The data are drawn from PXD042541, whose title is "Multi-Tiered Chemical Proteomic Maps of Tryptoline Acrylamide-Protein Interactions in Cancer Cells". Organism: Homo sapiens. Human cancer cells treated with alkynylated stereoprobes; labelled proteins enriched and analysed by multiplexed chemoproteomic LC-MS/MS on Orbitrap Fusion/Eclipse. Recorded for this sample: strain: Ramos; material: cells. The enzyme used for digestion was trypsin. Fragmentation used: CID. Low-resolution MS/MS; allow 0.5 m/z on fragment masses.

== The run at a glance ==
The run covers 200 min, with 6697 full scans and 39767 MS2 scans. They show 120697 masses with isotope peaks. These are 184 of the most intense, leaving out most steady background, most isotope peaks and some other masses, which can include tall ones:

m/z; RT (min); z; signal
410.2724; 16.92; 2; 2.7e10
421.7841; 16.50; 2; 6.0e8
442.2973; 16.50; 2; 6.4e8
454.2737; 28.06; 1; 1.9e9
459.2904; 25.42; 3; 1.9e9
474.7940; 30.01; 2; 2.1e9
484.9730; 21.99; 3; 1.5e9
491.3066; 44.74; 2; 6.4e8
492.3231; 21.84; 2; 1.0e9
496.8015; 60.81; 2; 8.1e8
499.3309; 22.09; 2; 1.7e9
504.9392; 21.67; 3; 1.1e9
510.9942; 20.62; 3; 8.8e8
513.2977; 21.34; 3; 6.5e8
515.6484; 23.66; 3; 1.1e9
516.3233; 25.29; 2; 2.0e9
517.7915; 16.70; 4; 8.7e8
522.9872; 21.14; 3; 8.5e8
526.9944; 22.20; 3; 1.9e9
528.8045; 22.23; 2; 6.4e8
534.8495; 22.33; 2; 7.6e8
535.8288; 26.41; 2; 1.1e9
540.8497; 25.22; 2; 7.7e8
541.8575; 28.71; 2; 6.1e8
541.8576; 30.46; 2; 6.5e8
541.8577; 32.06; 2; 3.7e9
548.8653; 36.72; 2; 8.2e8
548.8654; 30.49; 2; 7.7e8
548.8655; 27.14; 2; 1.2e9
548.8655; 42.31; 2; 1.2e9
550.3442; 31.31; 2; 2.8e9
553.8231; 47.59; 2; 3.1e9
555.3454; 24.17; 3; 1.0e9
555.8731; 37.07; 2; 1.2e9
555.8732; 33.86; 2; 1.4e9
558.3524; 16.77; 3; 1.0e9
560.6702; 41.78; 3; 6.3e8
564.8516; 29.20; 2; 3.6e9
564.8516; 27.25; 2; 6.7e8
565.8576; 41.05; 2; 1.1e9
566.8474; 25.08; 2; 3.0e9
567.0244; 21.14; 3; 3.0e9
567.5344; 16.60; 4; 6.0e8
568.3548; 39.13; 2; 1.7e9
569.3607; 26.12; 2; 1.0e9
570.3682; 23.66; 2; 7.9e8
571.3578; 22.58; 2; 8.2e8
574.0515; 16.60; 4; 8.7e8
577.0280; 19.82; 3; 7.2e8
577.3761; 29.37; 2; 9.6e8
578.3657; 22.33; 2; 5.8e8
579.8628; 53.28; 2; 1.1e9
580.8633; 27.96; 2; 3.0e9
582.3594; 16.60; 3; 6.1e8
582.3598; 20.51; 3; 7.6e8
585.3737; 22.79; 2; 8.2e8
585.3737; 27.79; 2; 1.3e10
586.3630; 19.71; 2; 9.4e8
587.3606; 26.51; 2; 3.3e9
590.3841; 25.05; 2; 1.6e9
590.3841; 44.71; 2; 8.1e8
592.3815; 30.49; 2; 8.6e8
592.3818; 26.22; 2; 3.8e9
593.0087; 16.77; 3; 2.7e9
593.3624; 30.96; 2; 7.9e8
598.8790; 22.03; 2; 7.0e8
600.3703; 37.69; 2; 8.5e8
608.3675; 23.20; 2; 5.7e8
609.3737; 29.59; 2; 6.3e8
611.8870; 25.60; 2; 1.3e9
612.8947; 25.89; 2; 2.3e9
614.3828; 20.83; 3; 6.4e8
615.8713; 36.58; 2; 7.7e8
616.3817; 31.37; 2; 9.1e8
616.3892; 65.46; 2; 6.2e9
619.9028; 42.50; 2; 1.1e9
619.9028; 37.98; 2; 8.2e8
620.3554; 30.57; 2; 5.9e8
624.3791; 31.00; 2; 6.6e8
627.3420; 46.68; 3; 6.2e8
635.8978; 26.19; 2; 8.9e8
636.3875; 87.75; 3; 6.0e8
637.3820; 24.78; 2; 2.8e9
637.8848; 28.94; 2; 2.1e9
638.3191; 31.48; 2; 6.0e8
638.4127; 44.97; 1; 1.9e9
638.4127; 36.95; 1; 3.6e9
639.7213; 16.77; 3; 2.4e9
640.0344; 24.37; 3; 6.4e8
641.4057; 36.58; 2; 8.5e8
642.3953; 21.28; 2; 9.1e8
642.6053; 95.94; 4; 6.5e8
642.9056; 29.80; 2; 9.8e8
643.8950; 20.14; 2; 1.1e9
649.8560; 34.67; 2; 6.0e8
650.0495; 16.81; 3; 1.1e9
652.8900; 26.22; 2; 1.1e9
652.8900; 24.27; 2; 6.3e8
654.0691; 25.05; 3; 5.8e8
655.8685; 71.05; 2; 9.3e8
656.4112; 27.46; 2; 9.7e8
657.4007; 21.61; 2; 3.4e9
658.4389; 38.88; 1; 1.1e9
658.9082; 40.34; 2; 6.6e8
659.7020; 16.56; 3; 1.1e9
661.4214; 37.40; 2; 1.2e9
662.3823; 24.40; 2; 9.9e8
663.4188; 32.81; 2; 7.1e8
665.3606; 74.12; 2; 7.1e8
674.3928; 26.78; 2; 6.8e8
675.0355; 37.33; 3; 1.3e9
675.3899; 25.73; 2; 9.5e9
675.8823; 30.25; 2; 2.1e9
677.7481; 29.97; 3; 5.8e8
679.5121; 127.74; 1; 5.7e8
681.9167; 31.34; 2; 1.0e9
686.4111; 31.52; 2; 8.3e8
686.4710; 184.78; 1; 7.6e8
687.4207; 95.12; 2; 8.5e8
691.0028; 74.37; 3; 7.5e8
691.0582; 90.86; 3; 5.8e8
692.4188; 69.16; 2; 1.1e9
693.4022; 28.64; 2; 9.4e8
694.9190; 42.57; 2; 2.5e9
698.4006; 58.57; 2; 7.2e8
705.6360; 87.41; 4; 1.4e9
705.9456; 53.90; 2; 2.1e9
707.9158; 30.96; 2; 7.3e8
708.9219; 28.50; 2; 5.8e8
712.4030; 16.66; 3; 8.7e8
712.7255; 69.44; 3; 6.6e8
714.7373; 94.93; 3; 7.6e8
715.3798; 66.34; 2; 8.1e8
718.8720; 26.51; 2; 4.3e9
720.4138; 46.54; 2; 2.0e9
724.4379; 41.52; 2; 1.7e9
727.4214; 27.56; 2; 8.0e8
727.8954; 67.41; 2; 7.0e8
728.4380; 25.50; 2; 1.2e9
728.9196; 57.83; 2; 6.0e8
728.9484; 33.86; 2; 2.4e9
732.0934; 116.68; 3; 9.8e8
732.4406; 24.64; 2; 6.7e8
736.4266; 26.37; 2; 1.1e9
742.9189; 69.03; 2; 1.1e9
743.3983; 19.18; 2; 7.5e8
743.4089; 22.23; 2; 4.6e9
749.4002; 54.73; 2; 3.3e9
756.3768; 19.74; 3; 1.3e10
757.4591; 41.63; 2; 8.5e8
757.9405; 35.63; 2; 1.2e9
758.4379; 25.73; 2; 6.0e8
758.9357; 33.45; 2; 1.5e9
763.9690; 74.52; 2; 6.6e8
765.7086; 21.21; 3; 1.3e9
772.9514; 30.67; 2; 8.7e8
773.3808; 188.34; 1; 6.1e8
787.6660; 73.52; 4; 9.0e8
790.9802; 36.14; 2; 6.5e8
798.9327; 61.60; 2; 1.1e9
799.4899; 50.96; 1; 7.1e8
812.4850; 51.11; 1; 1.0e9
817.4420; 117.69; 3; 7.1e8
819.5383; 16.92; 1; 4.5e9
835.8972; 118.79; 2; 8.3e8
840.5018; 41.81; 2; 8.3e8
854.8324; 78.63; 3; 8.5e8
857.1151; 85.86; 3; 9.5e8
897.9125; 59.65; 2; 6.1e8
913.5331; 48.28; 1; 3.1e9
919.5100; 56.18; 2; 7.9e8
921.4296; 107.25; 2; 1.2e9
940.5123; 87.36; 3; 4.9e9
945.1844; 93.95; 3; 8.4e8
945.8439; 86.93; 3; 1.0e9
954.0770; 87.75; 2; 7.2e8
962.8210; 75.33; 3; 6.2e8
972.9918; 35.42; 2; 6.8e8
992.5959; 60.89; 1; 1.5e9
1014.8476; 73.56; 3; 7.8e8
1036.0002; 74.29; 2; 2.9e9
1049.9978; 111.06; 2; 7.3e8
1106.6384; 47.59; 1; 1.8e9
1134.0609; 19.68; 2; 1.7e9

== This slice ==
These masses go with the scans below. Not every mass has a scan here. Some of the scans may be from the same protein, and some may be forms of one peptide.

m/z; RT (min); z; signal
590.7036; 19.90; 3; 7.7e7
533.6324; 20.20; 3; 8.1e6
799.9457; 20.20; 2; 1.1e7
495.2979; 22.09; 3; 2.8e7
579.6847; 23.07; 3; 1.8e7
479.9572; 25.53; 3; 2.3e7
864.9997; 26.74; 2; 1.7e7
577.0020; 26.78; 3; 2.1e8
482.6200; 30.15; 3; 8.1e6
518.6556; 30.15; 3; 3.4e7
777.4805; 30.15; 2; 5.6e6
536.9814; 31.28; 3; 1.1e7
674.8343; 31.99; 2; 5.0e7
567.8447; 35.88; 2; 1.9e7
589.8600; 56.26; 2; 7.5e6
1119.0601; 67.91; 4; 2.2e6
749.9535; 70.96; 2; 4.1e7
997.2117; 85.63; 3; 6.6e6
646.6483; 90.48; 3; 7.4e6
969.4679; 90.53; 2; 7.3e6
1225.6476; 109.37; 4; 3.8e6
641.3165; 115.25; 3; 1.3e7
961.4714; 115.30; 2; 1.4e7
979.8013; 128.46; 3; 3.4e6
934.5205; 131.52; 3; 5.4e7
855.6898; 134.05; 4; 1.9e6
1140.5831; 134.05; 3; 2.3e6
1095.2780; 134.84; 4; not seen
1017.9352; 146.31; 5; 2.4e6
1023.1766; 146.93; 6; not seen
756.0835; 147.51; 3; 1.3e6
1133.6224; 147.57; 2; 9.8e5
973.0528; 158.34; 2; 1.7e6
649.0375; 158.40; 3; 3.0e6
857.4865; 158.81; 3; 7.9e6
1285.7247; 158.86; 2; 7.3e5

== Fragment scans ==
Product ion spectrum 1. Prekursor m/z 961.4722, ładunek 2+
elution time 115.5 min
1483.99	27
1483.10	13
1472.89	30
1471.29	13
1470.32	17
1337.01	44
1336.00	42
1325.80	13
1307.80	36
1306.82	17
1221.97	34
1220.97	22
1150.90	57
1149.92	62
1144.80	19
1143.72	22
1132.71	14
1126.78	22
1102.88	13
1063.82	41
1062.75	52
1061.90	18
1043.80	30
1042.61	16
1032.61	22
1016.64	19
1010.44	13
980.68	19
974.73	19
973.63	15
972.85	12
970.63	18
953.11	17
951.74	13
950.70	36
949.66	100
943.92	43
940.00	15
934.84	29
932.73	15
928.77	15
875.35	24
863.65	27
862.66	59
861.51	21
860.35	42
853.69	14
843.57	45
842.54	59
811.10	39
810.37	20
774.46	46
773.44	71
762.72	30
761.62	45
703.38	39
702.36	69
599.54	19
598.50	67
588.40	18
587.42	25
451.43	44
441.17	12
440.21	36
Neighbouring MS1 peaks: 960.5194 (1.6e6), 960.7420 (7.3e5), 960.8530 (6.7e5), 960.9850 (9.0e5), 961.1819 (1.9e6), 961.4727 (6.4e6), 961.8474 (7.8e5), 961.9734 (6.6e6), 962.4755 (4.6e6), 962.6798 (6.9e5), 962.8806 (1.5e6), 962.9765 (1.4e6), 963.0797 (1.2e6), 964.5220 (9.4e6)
Candidates, best first:
  (+42.01)-MEHFDASLSTYFK(+304.21) (confidence 0.99)
Peak assignments: 440.21 (b3+) | 441.17 (b3+ isotope) | 451.43 (y1+) | 587.42 (b4+) | 598.50 (y2+) | 599.54 (y2+ isotope) | 702.36 (b5+) | 703.38 (b5+ isotope) | 761.62 (y3+) | 773.44 (b6+) | 774.46 (b6+ isotope) | 860.35 (b7+) | 861.51 (b7+ isotope) | 862.66 (y4+) | 863.65 (y4+ isotope) | 875.35 (y12++) | 949.66 (y5+) | 950.70 (y5+ isotope) | 973.63 (b8+) | 1032.61 (a9+) | 1042.61 (b9-H2O+) | 1062.75 (y6+) | 1063.82 (y6+ isotope) | 1132.71 (y7-NH3+) | 1149.92 (y7+) | 1336.00 (y9+)

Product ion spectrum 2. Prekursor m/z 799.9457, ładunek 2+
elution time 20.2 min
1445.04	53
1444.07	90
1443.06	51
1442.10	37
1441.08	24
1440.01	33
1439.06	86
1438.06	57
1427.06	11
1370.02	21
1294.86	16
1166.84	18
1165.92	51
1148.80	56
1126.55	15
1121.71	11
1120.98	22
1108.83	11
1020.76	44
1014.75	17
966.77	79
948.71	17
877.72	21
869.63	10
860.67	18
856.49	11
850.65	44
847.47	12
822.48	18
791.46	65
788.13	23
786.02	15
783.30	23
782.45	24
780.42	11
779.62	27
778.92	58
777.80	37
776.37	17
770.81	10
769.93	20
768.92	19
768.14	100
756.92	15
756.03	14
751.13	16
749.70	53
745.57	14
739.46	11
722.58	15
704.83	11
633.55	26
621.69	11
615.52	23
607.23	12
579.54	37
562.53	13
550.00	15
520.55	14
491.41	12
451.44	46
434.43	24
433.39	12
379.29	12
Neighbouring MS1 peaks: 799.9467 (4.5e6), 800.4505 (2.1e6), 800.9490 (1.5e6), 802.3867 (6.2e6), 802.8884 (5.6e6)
Candidates, best first:
  (+304.21)-EGC(+57.02)AQGLQK(+304.21) (confidence 0.99)
Peak assignments: 434.43 (b1+) | 451.44 (y1+) | 491.41 (b2+) | 562.53 (y2-NH3+) | 579.54 (y2+) | 633.55 (b3-H2O+) | 722.58 (b4+) | 749.70 (y4+) | 850.65 (b5+) | 860.67 (y5-NH3+) | 877.72 (y5+) | 948.71 (y6+) | 1020.76 (b7+) | 1108.83 (y7+) | 1148.80 (b8+) | 1165.92 (y8+) | 1166.84 (y8+ isotope)

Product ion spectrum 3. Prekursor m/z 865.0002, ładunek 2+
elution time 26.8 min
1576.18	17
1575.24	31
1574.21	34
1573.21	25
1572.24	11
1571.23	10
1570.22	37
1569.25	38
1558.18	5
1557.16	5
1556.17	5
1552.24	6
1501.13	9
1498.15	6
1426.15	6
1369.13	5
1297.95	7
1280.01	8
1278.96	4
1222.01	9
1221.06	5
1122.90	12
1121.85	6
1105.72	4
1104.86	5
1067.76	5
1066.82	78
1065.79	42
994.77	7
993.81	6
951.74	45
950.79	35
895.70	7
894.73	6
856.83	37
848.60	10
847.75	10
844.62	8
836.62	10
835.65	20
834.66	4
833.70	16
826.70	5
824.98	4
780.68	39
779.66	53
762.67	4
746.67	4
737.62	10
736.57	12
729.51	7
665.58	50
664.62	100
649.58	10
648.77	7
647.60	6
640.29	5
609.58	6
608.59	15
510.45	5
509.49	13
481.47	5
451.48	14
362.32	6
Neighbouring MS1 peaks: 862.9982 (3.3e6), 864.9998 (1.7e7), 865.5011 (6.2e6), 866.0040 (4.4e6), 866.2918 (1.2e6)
Candidates, best first:
  (+304.21)-GFVQVDDGRK(+304.21) (confidence 0.99)
Peak assignments: 362.32 (b1+) | 451.48 (y1+) | 481.47 (a2+) | 509.49 (b2+) | 510.45 (b2+ isotope) | 608.59 (b3+) | 609.58 (b3+ isotope) | 647.60 (y3-NH3+) | 664.62 (y3+) | 665.58 (y3+ isotope) | 736.57 (b4+) | 762.67 (y4-NH3+) | 779.66 (y4+) | 835.65 (b5+) | 836.62 (b5+ isotope) | 894.73 (y5+) | 950.79 (b6+) | 993.81 (y6+) | 1065.79 (b7+) | 1121.85 (y7+) | 1122.90 (b8+) | 1278.96 (b9+)

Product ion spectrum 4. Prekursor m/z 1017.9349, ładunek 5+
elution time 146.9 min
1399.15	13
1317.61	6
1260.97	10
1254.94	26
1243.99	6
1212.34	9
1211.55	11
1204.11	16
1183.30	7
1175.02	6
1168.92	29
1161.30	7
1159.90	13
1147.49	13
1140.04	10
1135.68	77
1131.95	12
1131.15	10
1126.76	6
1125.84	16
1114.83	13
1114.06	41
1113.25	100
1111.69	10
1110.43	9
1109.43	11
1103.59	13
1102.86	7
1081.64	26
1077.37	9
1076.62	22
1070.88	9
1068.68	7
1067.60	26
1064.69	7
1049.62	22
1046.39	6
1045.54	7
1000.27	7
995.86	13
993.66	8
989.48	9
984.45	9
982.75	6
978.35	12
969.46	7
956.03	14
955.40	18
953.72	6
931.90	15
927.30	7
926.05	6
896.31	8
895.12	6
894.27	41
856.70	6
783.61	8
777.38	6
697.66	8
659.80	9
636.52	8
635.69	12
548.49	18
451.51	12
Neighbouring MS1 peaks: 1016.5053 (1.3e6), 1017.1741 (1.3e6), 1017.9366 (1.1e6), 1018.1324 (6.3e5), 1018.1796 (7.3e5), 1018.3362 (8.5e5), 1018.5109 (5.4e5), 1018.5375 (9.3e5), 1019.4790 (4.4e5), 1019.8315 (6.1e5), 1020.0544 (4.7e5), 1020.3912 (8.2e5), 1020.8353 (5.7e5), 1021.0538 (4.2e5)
Candidates, best first:
  (+304.21)-K(+304.21)HSDNEAESIADALSSTSNILASEFFEEEK(+304.21)QESPK(+304.21) selected as M+1 (confidence 0.80)
Peak assignments: 451.51 (y1+) | 548.49 (y2+) | 635.69 (y3+) | 894.27 (b20+++) | 896.31 (b11++) | 931.90 (b21+++) | 953.72 (b12++) | 955.40 (b22+++) | 984.45 (b23+++) | 989.48 (b13++) | 1076.62 (b4+ or b25+++) | 1111.69 (y13++) | 1147.49 (y14++) | 1183.30 (b17++) | 1211.55 (b28+++) | 1317.61 (y17++)

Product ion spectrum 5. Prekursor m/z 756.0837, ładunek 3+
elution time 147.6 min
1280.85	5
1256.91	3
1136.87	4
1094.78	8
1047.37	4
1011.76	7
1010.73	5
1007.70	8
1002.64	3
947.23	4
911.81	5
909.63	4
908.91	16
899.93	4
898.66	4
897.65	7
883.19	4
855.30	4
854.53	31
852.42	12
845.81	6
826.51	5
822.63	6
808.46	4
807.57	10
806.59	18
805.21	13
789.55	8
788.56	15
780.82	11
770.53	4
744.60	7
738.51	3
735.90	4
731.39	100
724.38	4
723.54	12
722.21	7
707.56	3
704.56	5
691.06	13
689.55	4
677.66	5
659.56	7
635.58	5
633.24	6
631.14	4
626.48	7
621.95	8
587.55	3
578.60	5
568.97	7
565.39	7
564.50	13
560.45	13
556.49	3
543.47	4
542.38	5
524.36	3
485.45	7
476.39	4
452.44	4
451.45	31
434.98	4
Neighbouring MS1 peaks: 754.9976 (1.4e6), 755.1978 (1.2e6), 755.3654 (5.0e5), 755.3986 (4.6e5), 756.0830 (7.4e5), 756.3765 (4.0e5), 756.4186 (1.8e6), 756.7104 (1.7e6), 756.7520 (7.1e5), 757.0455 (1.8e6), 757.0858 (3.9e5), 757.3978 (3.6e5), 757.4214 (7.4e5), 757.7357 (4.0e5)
Candidates, best first:
  ETETVFVPVIQAGMEALK(+304.21) (confidence 0.90)
Peak assignments: 451.45 (y1+) | 452.44 (y1+ isotope) | 542.38 (b5-H2O+) | 560.45 (b5+) | 564.50 (y2+) | 633.24 (y9++) | 635.58 (y3+) | 707.56 (b6+) | 731.39 (y11++) | 780.82 (y12++) | 788.56 (b7-H2O+) | 789.55 (b7-H2O+ isotope) | 806.59 (b7+) | 807.57 (b7+ isotope) | 852.42 (b16++) | 908.91 (b17++) | 1002.64 (b9+)

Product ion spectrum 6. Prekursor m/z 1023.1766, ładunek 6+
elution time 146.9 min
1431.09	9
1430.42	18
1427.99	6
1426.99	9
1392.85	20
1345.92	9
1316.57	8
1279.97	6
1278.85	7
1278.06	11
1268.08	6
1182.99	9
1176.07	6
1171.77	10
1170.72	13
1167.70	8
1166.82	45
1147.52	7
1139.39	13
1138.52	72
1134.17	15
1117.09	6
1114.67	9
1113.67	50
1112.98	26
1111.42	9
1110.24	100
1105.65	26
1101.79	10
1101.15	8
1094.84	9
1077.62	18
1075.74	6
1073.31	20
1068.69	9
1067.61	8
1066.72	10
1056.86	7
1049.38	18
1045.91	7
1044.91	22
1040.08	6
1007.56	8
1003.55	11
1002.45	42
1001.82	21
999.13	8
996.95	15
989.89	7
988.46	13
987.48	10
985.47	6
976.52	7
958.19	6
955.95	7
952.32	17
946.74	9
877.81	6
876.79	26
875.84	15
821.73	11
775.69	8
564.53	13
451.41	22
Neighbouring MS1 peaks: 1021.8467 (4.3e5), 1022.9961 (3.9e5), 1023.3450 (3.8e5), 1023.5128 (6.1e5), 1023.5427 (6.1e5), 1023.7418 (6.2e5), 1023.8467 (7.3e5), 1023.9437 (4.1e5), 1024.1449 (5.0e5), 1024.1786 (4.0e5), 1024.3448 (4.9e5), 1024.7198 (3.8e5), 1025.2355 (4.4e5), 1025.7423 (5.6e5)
Candidates, best first: not identified

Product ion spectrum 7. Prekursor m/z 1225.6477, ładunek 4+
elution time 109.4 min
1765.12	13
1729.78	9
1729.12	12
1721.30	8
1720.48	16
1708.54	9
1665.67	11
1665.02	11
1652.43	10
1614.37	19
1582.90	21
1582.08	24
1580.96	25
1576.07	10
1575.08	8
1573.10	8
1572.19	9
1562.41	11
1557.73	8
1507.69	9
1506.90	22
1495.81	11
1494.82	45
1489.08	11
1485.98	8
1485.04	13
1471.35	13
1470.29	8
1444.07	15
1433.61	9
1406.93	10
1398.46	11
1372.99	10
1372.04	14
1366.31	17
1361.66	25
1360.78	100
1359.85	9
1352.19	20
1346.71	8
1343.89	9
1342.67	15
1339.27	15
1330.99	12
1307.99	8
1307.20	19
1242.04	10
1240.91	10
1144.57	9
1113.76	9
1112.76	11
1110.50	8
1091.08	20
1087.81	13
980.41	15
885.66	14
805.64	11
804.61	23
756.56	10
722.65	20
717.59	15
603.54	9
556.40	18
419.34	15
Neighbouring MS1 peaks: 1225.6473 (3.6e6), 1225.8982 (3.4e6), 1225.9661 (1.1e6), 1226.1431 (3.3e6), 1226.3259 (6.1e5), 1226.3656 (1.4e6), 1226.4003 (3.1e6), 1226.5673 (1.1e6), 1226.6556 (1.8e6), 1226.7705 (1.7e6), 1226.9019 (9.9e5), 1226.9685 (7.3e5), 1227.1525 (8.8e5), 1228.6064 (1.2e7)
Candidates, best first:
  (+304.21)-VAQNSPSVENIQTSQAEQAK(+304.21)PLQ(+0.98)EDILMQNIETVHPFR (confidence 0.40)
  (+304.21)-VAQNSPSVENIQTSQAEQAK(+304.21)PLQEDILMQ(+0.98)NIETVHPFR (confidence 0.20)
  (+304.21)-VAQNSPSVENIQTSQAEQAK(+304.21)PLQEDILMQN(+0.98)IETVHPFR (confidence 0.20)
  (+304.21)-VAQNSPSVENIQTSQAEQ(+0.98)AK(+304.21)PLQEDILMQNIETVHPFR (confidence 0.10)
Peak assignments for the first candidate: 419.34 (y3+) | 556.40 (y4+) | 603.54 (b3+) | 717.59 (b4+) | 756.56 (y6+) | 804.61 (b5+) | 805.64 (b5+ isotope) | 885.66 (y7+) | 1087.81 (b8+) | 1110.50 (y26+++) | 1112.76 (y9+) | 1113.76 (y9+ isotope) | 1144.57 (b19++) | 1240.91 (y10+) | 1242.04 (y10+ isotope) | 1366.31 (y33+++) | 1406.93 (y21++) | 1444.07 (b11+) | 1471.35 (y22++) | 1485.04 (y12+) | 1485.98 (y12+ isotope) | 1494.82 (b35+++) | 1506.90 (y23++) | 1580.96 (y13-NH3+) | 1582.08 (y13-NH3+ isotope) | 1614.37 (y25++) | 1665.02 (y26++) | 1708.54 (b26++) | 1729.12 (y27++) | 1765.12 (b27++)

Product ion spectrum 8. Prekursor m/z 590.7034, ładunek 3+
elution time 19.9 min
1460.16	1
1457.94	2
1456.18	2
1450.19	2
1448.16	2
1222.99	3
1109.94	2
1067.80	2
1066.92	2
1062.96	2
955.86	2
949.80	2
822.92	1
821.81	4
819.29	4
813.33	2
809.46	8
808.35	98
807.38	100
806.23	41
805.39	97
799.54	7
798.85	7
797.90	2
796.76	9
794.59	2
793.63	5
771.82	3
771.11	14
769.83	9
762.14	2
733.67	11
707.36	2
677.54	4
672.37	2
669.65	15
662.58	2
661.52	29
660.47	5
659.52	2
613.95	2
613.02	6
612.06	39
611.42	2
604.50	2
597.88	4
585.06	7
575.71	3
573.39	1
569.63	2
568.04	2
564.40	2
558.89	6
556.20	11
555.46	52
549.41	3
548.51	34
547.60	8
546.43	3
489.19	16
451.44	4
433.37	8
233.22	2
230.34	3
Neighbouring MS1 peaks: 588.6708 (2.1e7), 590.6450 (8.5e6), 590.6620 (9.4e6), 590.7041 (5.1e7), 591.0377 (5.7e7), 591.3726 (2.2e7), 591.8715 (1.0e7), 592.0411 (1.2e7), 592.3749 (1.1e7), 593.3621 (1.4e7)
Candidates, best first:
  (+304.21)-QIDK(+304.21)EPK(+304.21) (confidence 0.99)
Peak assignments: 451.44 (y1+) | 546.43 (b2+) | 547.60 (b4++) | 548.51 (y2+) | 549.41 (y2+ isotope) | 555.46 (y4++) | 585.06 (prec-H2O+++) | 612.06 (b5++) | 661.52 (b3+) | 662.58 (b3+ isotope) | 669.65 (y6++) | 677.54 (y3+) | 1222.99 (b5+)

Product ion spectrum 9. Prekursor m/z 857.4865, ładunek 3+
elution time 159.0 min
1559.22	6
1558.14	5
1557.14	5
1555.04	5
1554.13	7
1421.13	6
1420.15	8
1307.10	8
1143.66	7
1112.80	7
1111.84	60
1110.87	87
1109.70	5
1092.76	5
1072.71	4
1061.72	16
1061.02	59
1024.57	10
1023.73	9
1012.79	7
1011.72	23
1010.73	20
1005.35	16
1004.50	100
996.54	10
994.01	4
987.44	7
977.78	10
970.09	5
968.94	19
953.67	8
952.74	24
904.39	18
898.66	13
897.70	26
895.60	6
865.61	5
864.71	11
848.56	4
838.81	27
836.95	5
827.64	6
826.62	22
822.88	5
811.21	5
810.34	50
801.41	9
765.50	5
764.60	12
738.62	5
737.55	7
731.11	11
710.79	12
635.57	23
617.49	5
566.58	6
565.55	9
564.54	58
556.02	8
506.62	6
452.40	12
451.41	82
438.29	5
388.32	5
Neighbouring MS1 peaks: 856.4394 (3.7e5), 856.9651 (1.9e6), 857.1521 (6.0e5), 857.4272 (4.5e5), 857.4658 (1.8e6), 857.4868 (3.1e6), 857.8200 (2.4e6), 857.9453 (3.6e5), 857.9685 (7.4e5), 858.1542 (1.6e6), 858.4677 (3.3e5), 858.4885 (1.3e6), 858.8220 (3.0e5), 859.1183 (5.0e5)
Compared with scan 5, the neutral mass is about 304.21 Da heavier. Recurring here: that scan's y1+, y2+, y3+ and y11++. Moved by the same mass, divided by the ion's charge: scan 5's b5+ to 864.71, b6+ to 1011.72, b7+ to 1110.87, b16++ to 1004.50, b17++ to 1061.02.
Candidates, best first:
  (+304.21)-ETETVFVPVIQAGMEALK(+304.21) (confidence 0.99)
Peak assignments: 451.41 (y1+) | 452.40 (y1+ isotope) | 556.02 (b7++) | 564.54 (y2+) | 565.55 (y2+ isotope) | 617.49 (y3-H2O+) | 635.57 (y3+) | 710.79 (b10++) | 731.11 (y11++) | 737.55 (a4+) | 764.60 (y4+) | 810.34 (b12++) | 838.81 (b13++) | 864.71 (b5+) | 865.61 (b5+ isotope) | 904.39 (b14++) | 952.74 (y6+) | 953.67 (y6+ isotope) | 968.94 (b15++) | 1004.50 (b16++) | 1011.72 (b6+) | 1012.79 (b6+ isotope) | 1023.73 (y7+) | 1061.02 (b17++) | 1092.76 (b7-H2O+) | 1110.87 (b7+) | 1111.84 (b7+ isotope)

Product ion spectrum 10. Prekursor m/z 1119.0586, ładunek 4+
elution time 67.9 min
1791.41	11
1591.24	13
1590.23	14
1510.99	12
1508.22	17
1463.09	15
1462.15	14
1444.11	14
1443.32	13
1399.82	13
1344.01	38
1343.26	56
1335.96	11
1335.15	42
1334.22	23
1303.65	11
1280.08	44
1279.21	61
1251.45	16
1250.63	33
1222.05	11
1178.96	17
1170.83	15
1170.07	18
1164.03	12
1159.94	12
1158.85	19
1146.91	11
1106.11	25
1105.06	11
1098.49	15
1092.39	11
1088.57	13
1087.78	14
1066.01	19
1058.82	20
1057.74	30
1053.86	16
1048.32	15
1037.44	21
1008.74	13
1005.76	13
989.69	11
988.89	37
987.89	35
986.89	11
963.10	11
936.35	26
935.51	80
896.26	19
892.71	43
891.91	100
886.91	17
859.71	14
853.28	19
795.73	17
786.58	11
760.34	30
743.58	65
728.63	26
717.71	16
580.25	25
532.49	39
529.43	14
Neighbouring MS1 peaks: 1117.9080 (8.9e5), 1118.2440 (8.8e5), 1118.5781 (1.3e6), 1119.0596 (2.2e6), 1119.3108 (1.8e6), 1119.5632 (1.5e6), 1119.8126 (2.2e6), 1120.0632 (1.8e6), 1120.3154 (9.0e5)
Candidates, best first:
  (+304.21)-QVPVMQGTGMQGASIQGGSQPGGFSPGQNQVTPQDHEK(+304.21) (confidence 0.90)
Peak assignments: 529.43 (y6++) | 532.49 (b2+) | 580.25 (y7++) | 717.71 (y3+) | 728.63 (b4+) | 795.73 (b13++) | 859.71 (b5+) | 891.91 (y13++) | 1008.74 (y15++) | 1037.44 (y16++) | 1057.74 (y6+) | 1058.82 (y6+ isotope) | 1158.85 (y7+) | 1159.94 (y7+ isotope) | 1222.05 (y20++)

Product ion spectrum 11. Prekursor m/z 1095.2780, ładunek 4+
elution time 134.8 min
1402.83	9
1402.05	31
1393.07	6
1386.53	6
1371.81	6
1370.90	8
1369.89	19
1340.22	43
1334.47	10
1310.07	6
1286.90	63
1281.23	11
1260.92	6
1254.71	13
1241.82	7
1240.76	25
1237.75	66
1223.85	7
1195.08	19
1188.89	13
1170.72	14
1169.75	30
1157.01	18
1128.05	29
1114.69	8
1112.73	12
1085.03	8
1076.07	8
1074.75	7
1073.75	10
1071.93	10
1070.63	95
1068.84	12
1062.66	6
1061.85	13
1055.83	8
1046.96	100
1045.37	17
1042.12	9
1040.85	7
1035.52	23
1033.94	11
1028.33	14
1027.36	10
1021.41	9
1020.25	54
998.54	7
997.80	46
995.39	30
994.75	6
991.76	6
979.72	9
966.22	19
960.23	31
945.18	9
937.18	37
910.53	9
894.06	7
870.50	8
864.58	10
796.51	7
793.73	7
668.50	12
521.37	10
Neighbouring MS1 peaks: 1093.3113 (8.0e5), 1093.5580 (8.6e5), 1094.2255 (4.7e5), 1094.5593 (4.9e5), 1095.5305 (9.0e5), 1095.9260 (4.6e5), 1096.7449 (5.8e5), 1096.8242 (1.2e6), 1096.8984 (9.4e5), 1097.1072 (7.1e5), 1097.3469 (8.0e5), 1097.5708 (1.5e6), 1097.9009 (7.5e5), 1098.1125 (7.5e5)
Candidates, best first:
  (+304.21)-NSISVLDYPHC(+57.02)VVHELPELTAESLEAGDSNQFC(+57.02)WR selected as M+1 (confidence 0.55)
  (+304.21)-N(+0.98)SISVLDYPHC(+57.02)VVHELPELTAESLEAGDSNQFC(+57.02)WR (confidence 0.45)
Peak assignments for the first candidate: 521.37 (y3+) | 668.50 (y4+) | 796.51 (y5+) | 910.53 (y6+) | 937.18 (b22+++) | 966.22 (b23+++) | 979.72 (y7-H2O+) | 997.80 (y7+) | 1028.33 (b15++) | 1033.94 (b7+) | 1046.96 (b25+++) | 1070.63 (b26+++) | 1085.03 (b16++) | 1112.73 (y8+) | 1128.05 (b28+++) | 1157.01 (b29+++) | 1169.75 (y9+) | 1170.72 (y9+ isotope) | 1195.08 (b30+++) | 1223.85 (y10-NH3+) | 1237.75 (b31+++) | 1240.76 (y10+) | 1241.82 (y10+ isotope) | 1369.89 (y11+) | 1370.90 (y11+ isotope) | 1402.05 (b34+++)

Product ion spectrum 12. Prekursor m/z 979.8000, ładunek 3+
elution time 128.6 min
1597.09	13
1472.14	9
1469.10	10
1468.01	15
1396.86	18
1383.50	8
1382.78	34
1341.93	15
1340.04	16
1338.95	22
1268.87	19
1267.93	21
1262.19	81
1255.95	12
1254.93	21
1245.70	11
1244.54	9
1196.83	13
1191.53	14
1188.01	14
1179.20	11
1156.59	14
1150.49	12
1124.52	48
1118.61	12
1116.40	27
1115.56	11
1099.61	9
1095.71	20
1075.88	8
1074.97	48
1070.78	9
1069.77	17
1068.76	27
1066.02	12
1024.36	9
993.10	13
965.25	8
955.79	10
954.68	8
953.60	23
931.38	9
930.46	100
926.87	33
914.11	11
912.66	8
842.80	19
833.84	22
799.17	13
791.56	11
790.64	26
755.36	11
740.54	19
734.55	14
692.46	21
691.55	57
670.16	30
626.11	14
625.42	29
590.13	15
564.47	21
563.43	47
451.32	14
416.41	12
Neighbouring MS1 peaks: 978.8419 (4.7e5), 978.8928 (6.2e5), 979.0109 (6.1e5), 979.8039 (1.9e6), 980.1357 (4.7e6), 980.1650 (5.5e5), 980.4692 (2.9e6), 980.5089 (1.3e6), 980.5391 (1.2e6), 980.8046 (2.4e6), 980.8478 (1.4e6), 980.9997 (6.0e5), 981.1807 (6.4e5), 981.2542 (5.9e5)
Candidates, best first:
  (+304.21)-YGTNPEETAAEESWDYVQFQLR (confidence 0.99)
Peak assignments: 416.41 (y3+) | 563.43 (y4+) | 564.47 (y4+ isotope) | 670.16 (b10++) | 691.55 (y5+) | 692.46 (y5+ isotope) | 734.55 (b11++) | 740.54 (b4+) | 790.64 (y6+) | 791.56 (y6+ isotope) | 799.17 (b12++) | 842.80 (b13++) | 926.87 (b14-H2O++) | 953.60 (y7+) | 954.68 (y7+ isotope) | 993.10 (b15++) | 1068.76 (y8+) | 1069.77 (y8+ isotope) | 1074.97 (b16++) | 1095.71 (b7+) | 1099.61 (y18++) | 1156.59 (y19++) | 1179.20 (b18-H2O++) | 1196.83 (b8+) | 1254.93 (y9+) | 1255.95 (y9+ isotope) | 1267.93 (b9+) | 1268.87 (b9+ isotope) | 1338.95 (b10+) | 1340.04 (b10+ isotope) | 1341.93 (y10+) | 1468.01 (b11+) | 1469.10 (b11+ isotope) | 1597.09 (b12+)

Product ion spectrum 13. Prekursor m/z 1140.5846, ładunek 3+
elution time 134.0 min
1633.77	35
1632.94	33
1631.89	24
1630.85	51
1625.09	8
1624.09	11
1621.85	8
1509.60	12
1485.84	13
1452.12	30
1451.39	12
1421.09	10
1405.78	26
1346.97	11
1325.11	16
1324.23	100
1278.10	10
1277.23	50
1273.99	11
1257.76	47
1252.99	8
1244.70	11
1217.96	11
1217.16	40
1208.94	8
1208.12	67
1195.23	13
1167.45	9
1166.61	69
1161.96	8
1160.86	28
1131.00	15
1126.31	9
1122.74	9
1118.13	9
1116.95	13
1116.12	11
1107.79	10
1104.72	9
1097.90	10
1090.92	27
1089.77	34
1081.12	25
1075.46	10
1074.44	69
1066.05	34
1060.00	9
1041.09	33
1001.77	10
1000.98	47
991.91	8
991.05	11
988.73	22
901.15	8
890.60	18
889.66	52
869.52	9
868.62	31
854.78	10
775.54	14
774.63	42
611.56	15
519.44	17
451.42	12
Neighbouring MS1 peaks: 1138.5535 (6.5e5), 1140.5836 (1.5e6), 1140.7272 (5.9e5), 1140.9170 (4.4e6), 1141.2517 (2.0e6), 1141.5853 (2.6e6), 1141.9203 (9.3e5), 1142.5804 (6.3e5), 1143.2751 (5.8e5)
Candidates, best first:
  (+304.21)-VDAYDRPELSLGSYEFLATVDYC(+57.02)K(+304.21) (confidence 0.99)
Peak assignments: 451.42 (y1+) | 519.44 (b2+) | 611.56 (y2+) | 774.63 (y3+) | 775.54 (y3+ isotope) | 854.78 (b13++) | 868.62 (b5+) | 869.52 (b5+ isotope) | 889.66 (y4+) | 890.60 (y4+ isotope) | 988.73 (y5+) | 1000.98 (b15++) | 1074.44 (b16++) | 1089.77 (y6+) | 1090.92 (y6+ isotope) | 1104.72 (b7-NH3+) | 1131.00 (b17++) | 1160.86 (y7+) | 1161.96 (y7+ isotope) | 1273.99 (y8+) | 1346.97 (b9-NH3+) | 1451.39 (y22++)

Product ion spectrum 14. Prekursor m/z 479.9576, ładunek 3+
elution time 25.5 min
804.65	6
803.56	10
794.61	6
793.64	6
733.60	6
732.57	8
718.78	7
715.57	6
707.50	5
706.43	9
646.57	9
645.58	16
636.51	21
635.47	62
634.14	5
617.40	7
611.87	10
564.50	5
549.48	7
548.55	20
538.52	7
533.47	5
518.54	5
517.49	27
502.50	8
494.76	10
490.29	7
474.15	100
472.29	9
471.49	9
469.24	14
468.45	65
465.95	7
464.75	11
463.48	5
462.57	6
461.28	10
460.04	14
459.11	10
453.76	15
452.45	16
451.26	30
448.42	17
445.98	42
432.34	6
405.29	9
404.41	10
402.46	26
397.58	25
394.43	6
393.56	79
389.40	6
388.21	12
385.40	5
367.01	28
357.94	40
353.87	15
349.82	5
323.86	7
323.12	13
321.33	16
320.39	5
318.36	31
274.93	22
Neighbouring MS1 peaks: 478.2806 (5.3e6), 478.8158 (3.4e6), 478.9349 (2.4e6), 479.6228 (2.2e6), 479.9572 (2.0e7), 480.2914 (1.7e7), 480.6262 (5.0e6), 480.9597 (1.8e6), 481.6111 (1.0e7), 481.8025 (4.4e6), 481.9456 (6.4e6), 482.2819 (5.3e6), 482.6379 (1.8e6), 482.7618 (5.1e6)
Candidates, best first:
  (+304.21)-LQGEAPSK(+304.21) (confidence 0.50)
  (+304.21)-LEAGGASPK(+304.21) (confidence 0.10)
  (+304.21)-DSQAALPK(+304.21) (confidence 0.05)
Peak assignments for the first candidate: 318.36 (y3++) | 353.87 (y4++) | 357.94 (b4-H2O++) | 367.01 (b4++) | 393.56 (b5-H2O++) | 402.46 (b5++) | 451.26 (y1+) | 474.15 (prec-H2O+++) | 538.52 (y2+) | 617.40 (y3-H2O+) | 635.47 (y3+) | 636.51 (y3+ isotope) | 706.43 (y4+) | 707.50 (y4+ isotope) | 732.57 (b4+) | 803.56 (b5+) | 804.65 (b5+ isotope)

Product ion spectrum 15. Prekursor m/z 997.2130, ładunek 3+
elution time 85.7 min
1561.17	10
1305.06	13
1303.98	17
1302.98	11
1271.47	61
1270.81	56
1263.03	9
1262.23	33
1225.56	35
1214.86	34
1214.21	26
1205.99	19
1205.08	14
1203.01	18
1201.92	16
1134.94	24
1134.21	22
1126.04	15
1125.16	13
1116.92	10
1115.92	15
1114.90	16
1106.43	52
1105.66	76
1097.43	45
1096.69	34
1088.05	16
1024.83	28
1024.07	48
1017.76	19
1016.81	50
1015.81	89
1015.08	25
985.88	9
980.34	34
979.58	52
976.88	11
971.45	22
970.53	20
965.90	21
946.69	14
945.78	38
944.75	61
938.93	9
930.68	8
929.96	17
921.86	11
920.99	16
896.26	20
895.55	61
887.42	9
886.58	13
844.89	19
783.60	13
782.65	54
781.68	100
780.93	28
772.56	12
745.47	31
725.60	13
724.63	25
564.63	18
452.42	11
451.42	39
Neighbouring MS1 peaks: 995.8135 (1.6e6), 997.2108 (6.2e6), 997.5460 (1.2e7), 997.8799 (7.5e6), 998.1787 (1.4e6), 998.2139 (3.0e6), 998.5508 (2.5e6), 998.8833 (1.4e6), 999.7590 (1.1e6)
Candidates, best first:
  DK(+304.21)VLTAEELNAAQTSVAYGC(+57.02)IK(+304.21) (confidence 0.99)
Peak assignments: 451.42 (y1+) | 452.42 (y1+ isotope) | 564.63 (y2+) | 724.63 (y3+) | 725.60 (y3+ isotope) | 780.93 (b12++) | 781.68 (y4+) | 782.65 (y4+ isotope) | 844.89 (b13++) | 938.93 (b15++) | 944.75 (y5+) | 945.78 (y5+ isotope) | 1015.81 (y6+) | 1016.81 (y6+ isotope) | 1114.90 (y7+) | 1201.92 (y8+) | 1302.98 (y9+) | 1303.98 (b9+) | 1305.06 (b9+ isotope)

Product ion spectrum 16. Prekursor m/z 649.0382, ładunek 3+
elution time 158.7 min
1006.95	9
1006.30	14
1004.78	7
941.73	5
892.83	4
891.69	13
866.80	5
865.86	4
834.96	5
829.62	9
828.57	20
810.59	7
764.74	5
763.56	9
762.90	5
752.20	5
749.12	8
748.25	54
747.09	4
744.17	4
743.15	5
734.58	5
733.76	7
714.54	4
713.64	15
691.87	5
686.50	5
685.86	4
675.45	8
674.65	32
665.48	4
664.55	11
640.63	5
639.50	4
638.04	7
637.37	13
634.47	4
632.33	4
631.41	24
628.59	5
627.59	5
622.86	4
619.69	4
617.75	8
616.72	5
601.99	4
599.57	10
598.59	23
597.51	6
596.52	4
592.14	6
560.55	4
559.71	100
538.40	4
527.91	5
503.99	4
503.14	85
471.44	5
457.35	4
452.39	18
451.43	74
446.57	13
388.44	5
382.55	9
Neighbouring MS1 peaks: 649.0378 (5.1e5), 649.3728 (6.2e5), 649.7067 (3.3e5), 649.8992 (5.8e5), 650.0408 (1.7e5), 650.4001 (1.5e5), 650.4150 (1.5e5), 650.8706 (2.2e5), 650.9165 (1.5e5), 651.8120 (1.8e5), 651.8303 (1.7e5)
Candidates, best first:
  (+304.21)-EMVVQLLDDFK(+304.21) (confidence 0.99)
Peak assignments: 382.55 (b4++) | 446.57 (b5++) | 451.43 (y1+) | 452.39 (y1+ isotope) | 471.44 (y5++) | 503.14 (b6++) | 559.71 (b7++) | 592.14 (y7++) | 598.59 (y2+) | 599.57 (y2+ isotope) | 664.55 (b3+) | 674.65 (b9++) | 713.64 (y3+) | 714.54 (y3+ isotope) | 748.25 (b10++) | 763.56 (b4+) | 764.74 (b4+ isotope) | 810.59 (y4-H2O+) | 828.57 (y4+) | 829.62 (y4+ isotope) | 891.69 (b5+) | 892.83 (b5+ isotope) | 941.73 (y5+) | 1004.78 (b6+)

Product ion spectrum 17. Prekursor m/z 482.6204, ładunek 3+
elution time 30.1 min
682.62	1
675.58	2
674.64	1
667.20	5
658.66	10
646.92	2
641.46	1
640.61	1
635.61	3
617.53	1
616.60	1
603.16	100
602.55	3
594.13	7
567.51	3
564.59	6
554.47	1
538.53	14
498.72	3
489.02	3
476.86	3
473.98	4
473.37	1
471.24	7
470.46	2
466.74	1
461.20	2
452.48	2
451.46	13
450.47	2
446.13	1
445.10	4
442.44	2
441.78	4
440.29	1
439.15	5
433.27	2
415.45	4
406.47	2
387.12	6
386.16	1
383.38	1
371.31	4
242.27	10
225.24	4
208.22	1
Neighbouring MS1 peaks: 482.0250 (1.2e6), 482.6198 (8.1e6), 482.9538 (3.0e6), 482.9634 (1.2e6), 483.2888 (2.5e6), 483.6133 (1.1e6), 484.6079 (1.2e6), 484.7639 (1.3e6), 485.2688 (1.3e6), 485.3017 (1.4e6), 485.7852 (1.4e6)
Candidates, best first:
  LQEVFGHAIK(+304.21) (confidence 0.99)
Peak assignments: 225.24 (b2-NH3+) | 242.27 (b2+) | 371.31 (b3+) | 415.45 (y5++) | 441.78 (b8++) | 451.46 (y1+) | 452.48 (y1+ isotope) | 470.46 (b4+) | 489.02 (y6++) | 538.53 (y7++) | 564.59 (y2+) | 603.16 (y8++) | 635.61 (y3+) | 667.20 (y9++)

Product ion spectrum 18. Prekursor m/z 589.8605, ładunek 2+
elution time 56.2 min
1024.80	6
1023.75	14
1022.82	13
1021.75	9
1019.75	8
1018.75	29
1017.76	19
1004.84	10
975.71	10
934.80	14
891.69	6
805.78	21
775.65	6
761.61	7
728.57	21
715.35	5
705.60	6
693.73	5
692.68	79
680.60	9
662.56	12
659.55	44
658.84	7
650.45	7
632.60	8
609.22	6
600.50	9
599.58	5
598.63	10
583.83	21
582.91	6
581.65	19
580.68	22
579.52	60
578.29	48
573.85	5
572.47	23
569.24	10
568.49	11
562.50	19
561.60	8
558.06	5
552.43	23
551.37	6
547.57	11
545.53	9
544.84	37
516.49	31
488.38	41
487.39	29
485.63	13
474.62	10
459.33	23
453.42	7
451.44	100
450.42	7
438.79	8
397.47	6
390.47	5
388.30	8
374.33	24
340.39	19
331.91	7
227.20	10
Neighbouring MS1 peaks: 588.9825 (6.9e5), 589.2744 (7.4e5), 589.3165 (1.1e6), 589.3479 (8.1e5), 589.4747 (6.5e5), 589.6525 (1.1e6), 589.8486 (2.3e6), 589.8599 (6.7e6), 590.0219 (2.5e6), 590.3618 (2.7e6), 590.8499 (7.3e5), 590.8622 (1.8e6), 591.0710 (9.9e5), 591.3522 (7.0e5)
Candidates, best first:
  FPEILQK(+304.21) (confidence 0.99)
Peak assignments: 227.20 (b2-H2O+) | 374.33 (b3+) | 451.44 (y1+) | 487.39 (b4+) | 516.49 (y6++) | 561.60 (y2-H2O+) | 562.50 (y2-NH3+) | 572.47 (a5+) | 579.52 (y2+) | 580.68 (y2+ isotope) | 600.50 (b5+) | 692.68 (y3+) | 693.73 (y3+ isotope) | 728.57 (b6+) | 805.78 (y4+) | 934.80 (y5+)

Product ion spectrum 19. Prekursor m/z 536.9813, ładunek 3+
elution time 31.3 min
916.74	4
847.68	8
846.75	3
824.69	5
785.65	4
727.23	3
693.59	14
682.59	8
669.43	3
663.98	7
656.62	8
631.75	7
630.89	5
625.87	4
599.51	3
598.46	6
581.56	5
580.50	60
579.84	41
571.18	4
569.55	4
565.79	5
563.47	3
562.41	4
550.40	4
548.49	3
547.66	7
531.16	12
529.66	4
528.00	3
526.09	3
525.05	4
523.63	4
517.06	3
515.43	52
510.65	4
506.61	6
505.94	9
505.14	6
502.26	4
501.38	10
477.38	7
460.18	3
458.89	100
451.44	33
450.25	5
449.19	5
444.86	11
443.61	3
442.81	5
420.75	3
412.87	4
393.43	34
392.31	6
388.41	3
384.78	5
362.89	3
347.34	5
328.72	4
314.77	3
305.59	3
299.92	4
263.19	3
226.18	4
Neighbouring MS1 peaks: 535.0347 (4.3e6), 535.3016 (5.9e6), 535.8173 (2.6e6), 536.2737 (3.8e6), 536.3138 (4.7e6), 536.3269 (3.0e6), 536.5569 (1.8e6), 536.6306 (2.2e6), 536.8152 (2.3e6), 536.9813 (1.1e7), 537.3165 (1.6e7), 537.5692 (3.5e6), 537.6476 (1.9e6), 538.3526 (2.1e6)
Candidates, best first:
  (+304.21)-HTIEMIEK(+304.21) (confidence 0.99)
Peak assignments: 393.43 (b4++) | 451.44 (y1+) | 458.89 (b5++) | 515.43 (a2+ or b6++) | 531.16 (prec-H2O+++) | 579.84 (b7++) | 580.50 (y2+) | 581.56 (y2+ isotope) | 656.62 (b3+) | 693.59 (y3+) | 785.65 (b4+) | 824.69 (y4+) | 916.74 (b5+)

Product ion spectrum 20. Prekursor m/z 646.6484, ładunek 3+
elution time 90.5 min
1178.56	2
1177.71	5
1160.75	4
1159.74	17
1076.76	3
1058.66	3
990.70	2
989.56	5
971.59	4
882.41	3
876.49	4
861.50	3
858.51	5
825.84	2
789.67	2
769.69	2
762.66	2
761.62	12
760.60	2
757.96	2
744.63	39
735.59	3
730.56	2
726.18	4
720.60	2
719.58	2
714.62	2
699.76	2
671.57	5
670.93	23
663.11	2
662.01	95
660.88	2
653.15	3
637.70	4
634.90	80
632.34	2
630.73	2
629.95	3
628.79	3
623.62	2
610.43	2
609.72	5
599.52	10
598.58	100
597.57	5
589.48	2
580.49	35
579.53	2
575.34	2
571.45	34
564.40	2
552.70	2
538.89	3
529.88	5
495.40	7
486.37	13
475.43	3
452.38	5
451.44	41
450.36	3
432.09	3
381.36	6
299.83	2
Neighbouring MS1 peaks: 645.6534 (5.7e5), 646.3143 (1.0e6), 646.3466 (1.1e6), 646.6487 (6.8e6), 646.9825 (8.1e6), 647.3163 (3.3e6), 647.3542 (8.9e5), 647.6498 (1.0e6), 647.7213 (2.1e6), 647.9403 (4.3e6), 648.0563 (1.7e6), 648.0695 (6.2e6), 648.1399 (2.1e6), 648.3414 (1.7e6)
Relative to scan 1, this peptide measures about 15.99 Da heavier. Recurring here: scan 1's y1+, y2+ and y3+. Shifted by that mass: scan 1's b7+ to 876.49, b8+ to 989.56.
Candidates, best first:
  (+42.01)-M(+15.99)EHFDASLSTYFK(+304.21) (confidence 0.99)
Peak assignments: 299.83 (y2++) | 381.36 (y3++) | 451.44 (y1+) | 452.38 (y1+ isotope) | 475.43 (y5++) | 486.37 (b8-H2O++) | 495.40 (b8++) | 538.89 (b9++) | 580.49 (y2-H2O+ or b10-H2O++) | 589.48 (b10++) | 598.58 (y2+) | 599.52 (y2+ isotope) | 662.01 (b11-H2O++) | 670.93 (b11++) | 744.63 (b12++) | 761.62 (y3+) | 762.66 (y3+ isotope) | 876.49 (b7+) | 989.56 (b8+) | 990.70 (b8+ isotope) | 1159.74 (b10-H2O+) | 1160.75 (b10-H2O+ isotope) | 1177.71 (b10+) | 1178.56 (b10+ isotope)

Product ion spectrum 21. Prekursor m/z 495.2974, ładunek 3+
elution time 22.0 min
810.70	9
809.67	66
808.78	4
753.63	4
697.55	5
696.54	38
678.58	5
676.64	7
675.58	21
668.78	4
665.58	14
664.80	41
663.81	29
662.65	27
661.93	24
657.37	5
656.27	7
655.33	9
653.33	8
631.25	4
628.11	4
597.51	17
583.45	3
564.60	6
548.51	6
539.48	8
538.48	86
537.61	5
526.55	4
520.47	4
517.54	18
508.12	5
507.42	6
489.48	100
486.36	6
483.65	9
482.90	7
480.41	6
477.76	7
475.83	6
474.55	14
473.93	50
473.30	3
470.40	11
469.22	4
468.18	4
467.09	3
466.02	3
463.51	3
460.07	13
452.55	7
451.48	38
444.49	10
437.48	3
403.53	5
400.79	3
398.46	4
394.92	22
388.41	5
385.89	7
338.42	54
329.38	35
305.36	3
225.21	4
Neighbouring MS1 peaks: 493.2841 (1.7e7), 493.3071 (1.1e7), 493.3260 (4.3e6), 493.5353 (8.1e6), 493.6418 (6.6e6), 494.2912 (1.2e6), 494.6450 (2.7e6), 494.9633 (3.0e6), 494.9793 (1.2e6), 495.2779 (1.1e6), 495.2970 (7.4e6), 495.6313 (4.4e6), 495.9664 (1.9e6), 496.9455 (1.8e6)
Candidates, best first:
  (+304.21)-YEVIHSK(+304.21) (confidence 0.99)
Peak assignments: 338.42 (y3++) | 394.92 (y4++) | 444.49 (y5++) | 451.48 (y1+) | 452.55 (y1+ isotope) | 473.93 (b5++) | 489.48 (prec-H2O+++) | 517.54 (b6++) | 520.47 (y2-H2O+) | 538.48 (y2+) | 539.48 (y2+ isotope) | 597.51 (b2+) | 675.58 (y3+) | 676.64 (y3+ isotope) | 696.54 (b3+) | 697.55 (b3+ isotope) | 809.67 (b4+) | 810.70 (b4+ isotope)

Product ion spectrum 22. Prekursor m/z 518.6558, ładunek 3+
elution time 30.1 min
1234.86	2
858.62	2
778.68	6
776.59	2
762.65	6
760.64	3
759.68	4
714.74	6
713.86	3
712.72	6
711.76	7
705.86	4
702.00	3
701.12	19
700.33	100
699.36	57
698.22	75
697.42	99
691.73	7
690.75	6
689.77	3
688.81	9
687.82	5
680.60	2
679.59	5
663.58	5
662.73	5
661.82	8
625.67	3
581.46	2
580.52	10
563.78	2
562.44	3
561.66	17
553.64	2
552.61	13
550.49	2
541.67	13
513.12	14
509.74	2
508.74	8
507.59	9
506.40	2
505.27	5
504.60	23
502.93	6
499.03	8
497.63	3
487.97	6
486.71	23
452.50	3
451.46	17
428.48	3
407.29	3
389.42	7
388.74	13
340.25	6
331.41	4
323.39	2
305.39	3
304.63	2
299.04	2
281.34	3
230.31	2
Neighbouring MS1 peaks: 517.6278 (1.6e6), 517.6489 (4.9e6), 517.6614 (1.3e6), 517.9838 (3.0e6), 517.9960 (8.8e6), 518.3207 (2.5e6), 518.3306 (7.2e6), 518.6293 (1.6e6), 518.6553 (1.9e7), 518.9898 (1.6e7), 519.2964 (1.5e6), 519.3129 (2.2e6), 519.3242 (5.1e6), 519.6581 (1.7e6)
Candidates, best first:
  (+304.21)-SLRDVVEK(+304.21) (confidence 0.90)
Peak assignments: 388.74 (b4++ or y7+++) | 451.46 (y1+) | 452.50 (y1+ isotope) | 487.97 (b6++) | 505.27 (b2+) | 506.40 (b2+ isotope) | 513.12 (prec-H2O+++) | 552.61 (b7++) | 580.52 (y2+) | 581.46 (y2+ isotope) | 679.59 (y3+) | 680.60 (y3+ isotope) | 776.59 (b4+) | 778.68 (y4+) | 858.62 (b5-NH3+)

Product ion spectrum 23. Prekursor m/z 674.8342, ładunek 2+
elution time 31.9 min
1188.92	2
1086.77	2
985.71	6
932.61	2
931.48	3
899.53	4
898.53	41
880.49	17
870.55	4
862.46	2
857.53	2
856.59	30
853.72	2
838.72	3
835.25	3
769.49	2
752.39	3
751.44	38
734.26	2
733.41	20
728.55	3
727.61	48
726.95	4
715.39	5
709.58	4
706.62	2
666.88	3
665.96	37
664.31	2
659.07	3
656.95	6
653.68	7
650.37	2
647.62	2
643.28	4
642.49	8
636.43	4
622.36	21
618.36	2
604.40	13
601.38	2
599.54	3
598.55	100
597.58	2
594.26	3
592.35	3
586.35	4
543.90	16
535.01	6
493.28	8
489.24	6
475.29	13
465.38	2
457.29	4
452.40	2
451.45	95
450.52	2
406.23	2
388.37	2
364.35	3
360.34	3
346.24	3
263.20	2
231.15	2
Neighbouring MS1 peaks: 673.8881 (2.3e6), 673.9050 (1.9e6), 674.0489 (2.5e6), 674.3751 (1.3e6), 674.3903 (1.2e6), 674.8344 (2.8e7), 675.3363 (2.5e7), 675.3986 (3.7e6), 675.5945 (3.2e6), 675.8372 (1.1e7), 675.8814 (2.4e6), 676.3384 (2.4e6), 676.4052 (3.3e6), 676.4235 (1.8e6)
Candidates, best first:
  FDTEEEFK(+304.21) (confidence 0.99)
Peak assignments: 263.20 (b2+) | 346.24 (b3-H2O+) | 364.35 (b3+) | 451.45 (y1+) | 452.40 (y1+ isotope) | 475.29 (b4-H2O+) | 493.28 (b4+) | 543.90 (y6++) | 598.55 (y2+) | 599.54 (y2+ isotope) | 604.40 (b5-H2O+) | 622.36 (b5+) | 665.96 (prec-H2O++) | 709.58 (y3-H2O+) | 727.61 (y3+) | 728.55 (y3+ isotope) | 733.41 (b6-H2O+) | 734.26 (b6-H2O+ isotope) | 751.44 (b6+) | 752.39 (b6+ isotope) | 856.59 (y4+) | 857.53 (y4+ isotope) | 870.55 (a7+) | 880.49 (b7-H2O+) | 898.53 (b7+) | 899.53 (b7+ isotope) | 985.71 (y5+) | 1086.77 (y6+)

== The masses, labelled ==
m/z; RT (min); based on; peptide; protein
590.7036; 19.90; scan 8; (+304.21)-QIDK(+304.21)EPK(+304.21); PHF3
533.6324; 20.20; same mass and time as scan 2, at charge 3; (+304.21)-EGC(+57.02)AQGLQK(+304.21); CD37
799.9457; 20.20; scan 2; (+304.21)-EGC(+57.02)AQGLQK(+304.21); CD37
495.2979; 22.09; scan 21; (+304.21)-YEVIHSK(+304.21); PHF3
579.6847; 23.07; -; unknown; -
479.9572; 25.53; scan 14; (+304.21)-LQGEAPSK(+304.21) (only a guess); -
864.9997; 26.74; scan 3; (+304.21)-GFVQVDDGRK(+304.21); RARS1
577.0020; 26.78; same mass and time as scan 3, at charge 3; (+304.21)-GFVQVDDGRK(+304.21); RARS1
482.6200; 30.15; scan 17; LQEVFGHAIK(+304.21); RARS1
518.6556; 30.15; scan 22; (+304.21)-SLRDVVEK(+304.21); CD37
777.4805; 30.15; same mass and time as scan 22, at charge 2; (+304.21)-SLRDVVEK(+304.21); CD37
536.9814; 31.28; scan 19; (+304.21)-HTIEMIEK(+304.21); PHF3
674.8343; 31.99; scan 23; FDTEEEFK(+304.21); RARS1
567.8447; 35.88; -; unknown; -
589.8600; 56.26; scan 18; FPEILQK(+304.21); RARS1
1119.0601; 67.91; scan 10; (+304.21)-QVPVMQGTGMQGASIQGGSQPGGFSPGQNQVTPQDHEK(+304.21); CSTF2
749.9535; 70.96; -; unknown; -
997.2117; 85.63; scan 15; DK(+304.21)VLTAEELNAAQTSVAYGC(+57.02)IK(+304.21); RARS1
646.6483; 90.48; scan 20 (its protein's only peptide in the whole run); (+42.01)-M(+15.99)EHFDASLSTYFK(+304.21); ELOVL5 (rests on one peptide)
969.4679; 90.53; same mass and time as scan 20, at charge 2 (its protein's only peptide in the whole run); (+42.01)-M(+15.99)EHFDASLSTYFK(+304.21); ELOVL5 (rests on one peptide)
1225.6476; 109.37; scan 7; (+304.21)-VAQNSPSVENIQTSQAEQAK(+304.21)PLQ(+0.98)EDILMQNIETVHPFR (site uncertain); PHF3
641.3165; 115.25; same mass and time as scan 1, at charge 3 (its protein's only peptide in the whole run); (+42.01)-MEHFDASLSTYFK(+304.21); ELOVL5 (rests on one peptide)
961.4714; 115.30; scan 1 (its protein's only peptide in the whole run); (+42.01)-MEHFDASLSTYFK(+304.21); ELOVL5 (rests on one peptide)
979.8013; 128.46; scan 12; (+304.21)-YGTNPEETAAEESWDYVQFQLR; CD37
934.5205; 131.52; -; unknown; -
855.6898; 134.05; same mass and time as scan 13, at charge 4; (+304.21)-VDAYDRPELSLGSYEFLATVDYC(+57.02)K(+304.21); SEC24C
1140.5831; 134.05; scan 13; (+304.21)-VDAYDRPELSLGSYEFLATVDYC(+57.02)K(+304.21); SEC24C
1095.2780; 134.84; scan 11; (+304.21)-NSISVLDYPHC(+57.02)VVHELPELTAESLEAGDSNQFC(+57.02)WR selected as M+1 (uncertain); STRIP1
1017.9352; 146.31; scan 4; (+304.21)-K(+304.21)HSDNEAESIADALSSTSNILASEFFEEEK(+304.21)QESPK(+304.21) selected as M+1 (uncertain); PHF3, if the peptide is right
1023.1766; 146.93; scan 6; unknown; -
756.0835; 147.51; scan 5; ETETVFVPVIQAGMEALK(+304.21); SEC24C
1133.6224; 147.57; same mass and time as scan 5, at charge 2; ETETVFVPVIQAGMEALK(+304.21); SEC24C
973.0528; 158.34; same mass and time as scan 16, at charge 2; (+304.21)-EMVVQLLDDFK(+304.21); SRPK1
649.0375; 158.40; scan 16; (+304.21)-EMVVQLLDDFK(+304.21); SRPK1
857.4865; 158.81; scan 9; (+304.21)-ETETVFVPVIQAGMEALK(+304.21); SEC24C
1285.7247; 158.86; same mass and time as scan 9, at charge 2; (+304.21)-ETETVFVPVIQAGMEALK(+304.21); SEC24C

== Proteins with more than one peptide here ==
- Scans 2, 12 and 22: 3 peptides of Leukocyte antigen CD37 (CD37, P11049). These scans cover residues 118-125, 130-151 and 228-236 of its 281 residues.
- Scans 3, 15, 17, 18 and 23: 5 peptides of Arginine--tRNA ligase, cytoplasmic (RARS1, P54136). These scans cover residues 80-89, 280-287, 353-362, 483-504 and 581-587 of its 660 residues.
- Scans 5, 9 and 13: 2 peptides of Protein transport protein Sec24C (SEC24C, P53992). These scans cover residues 471-494 and 614-631 of its 1094 residues.
- Scans 7, 8, 19 and 21: 4 peptides of PHD finger protein 3 (PHF3, Q92576). These scans cover residues 514-520, 551-557, 1033-1040 and 1718-1755 of its 2039 residues. Scan 4 may belong here too.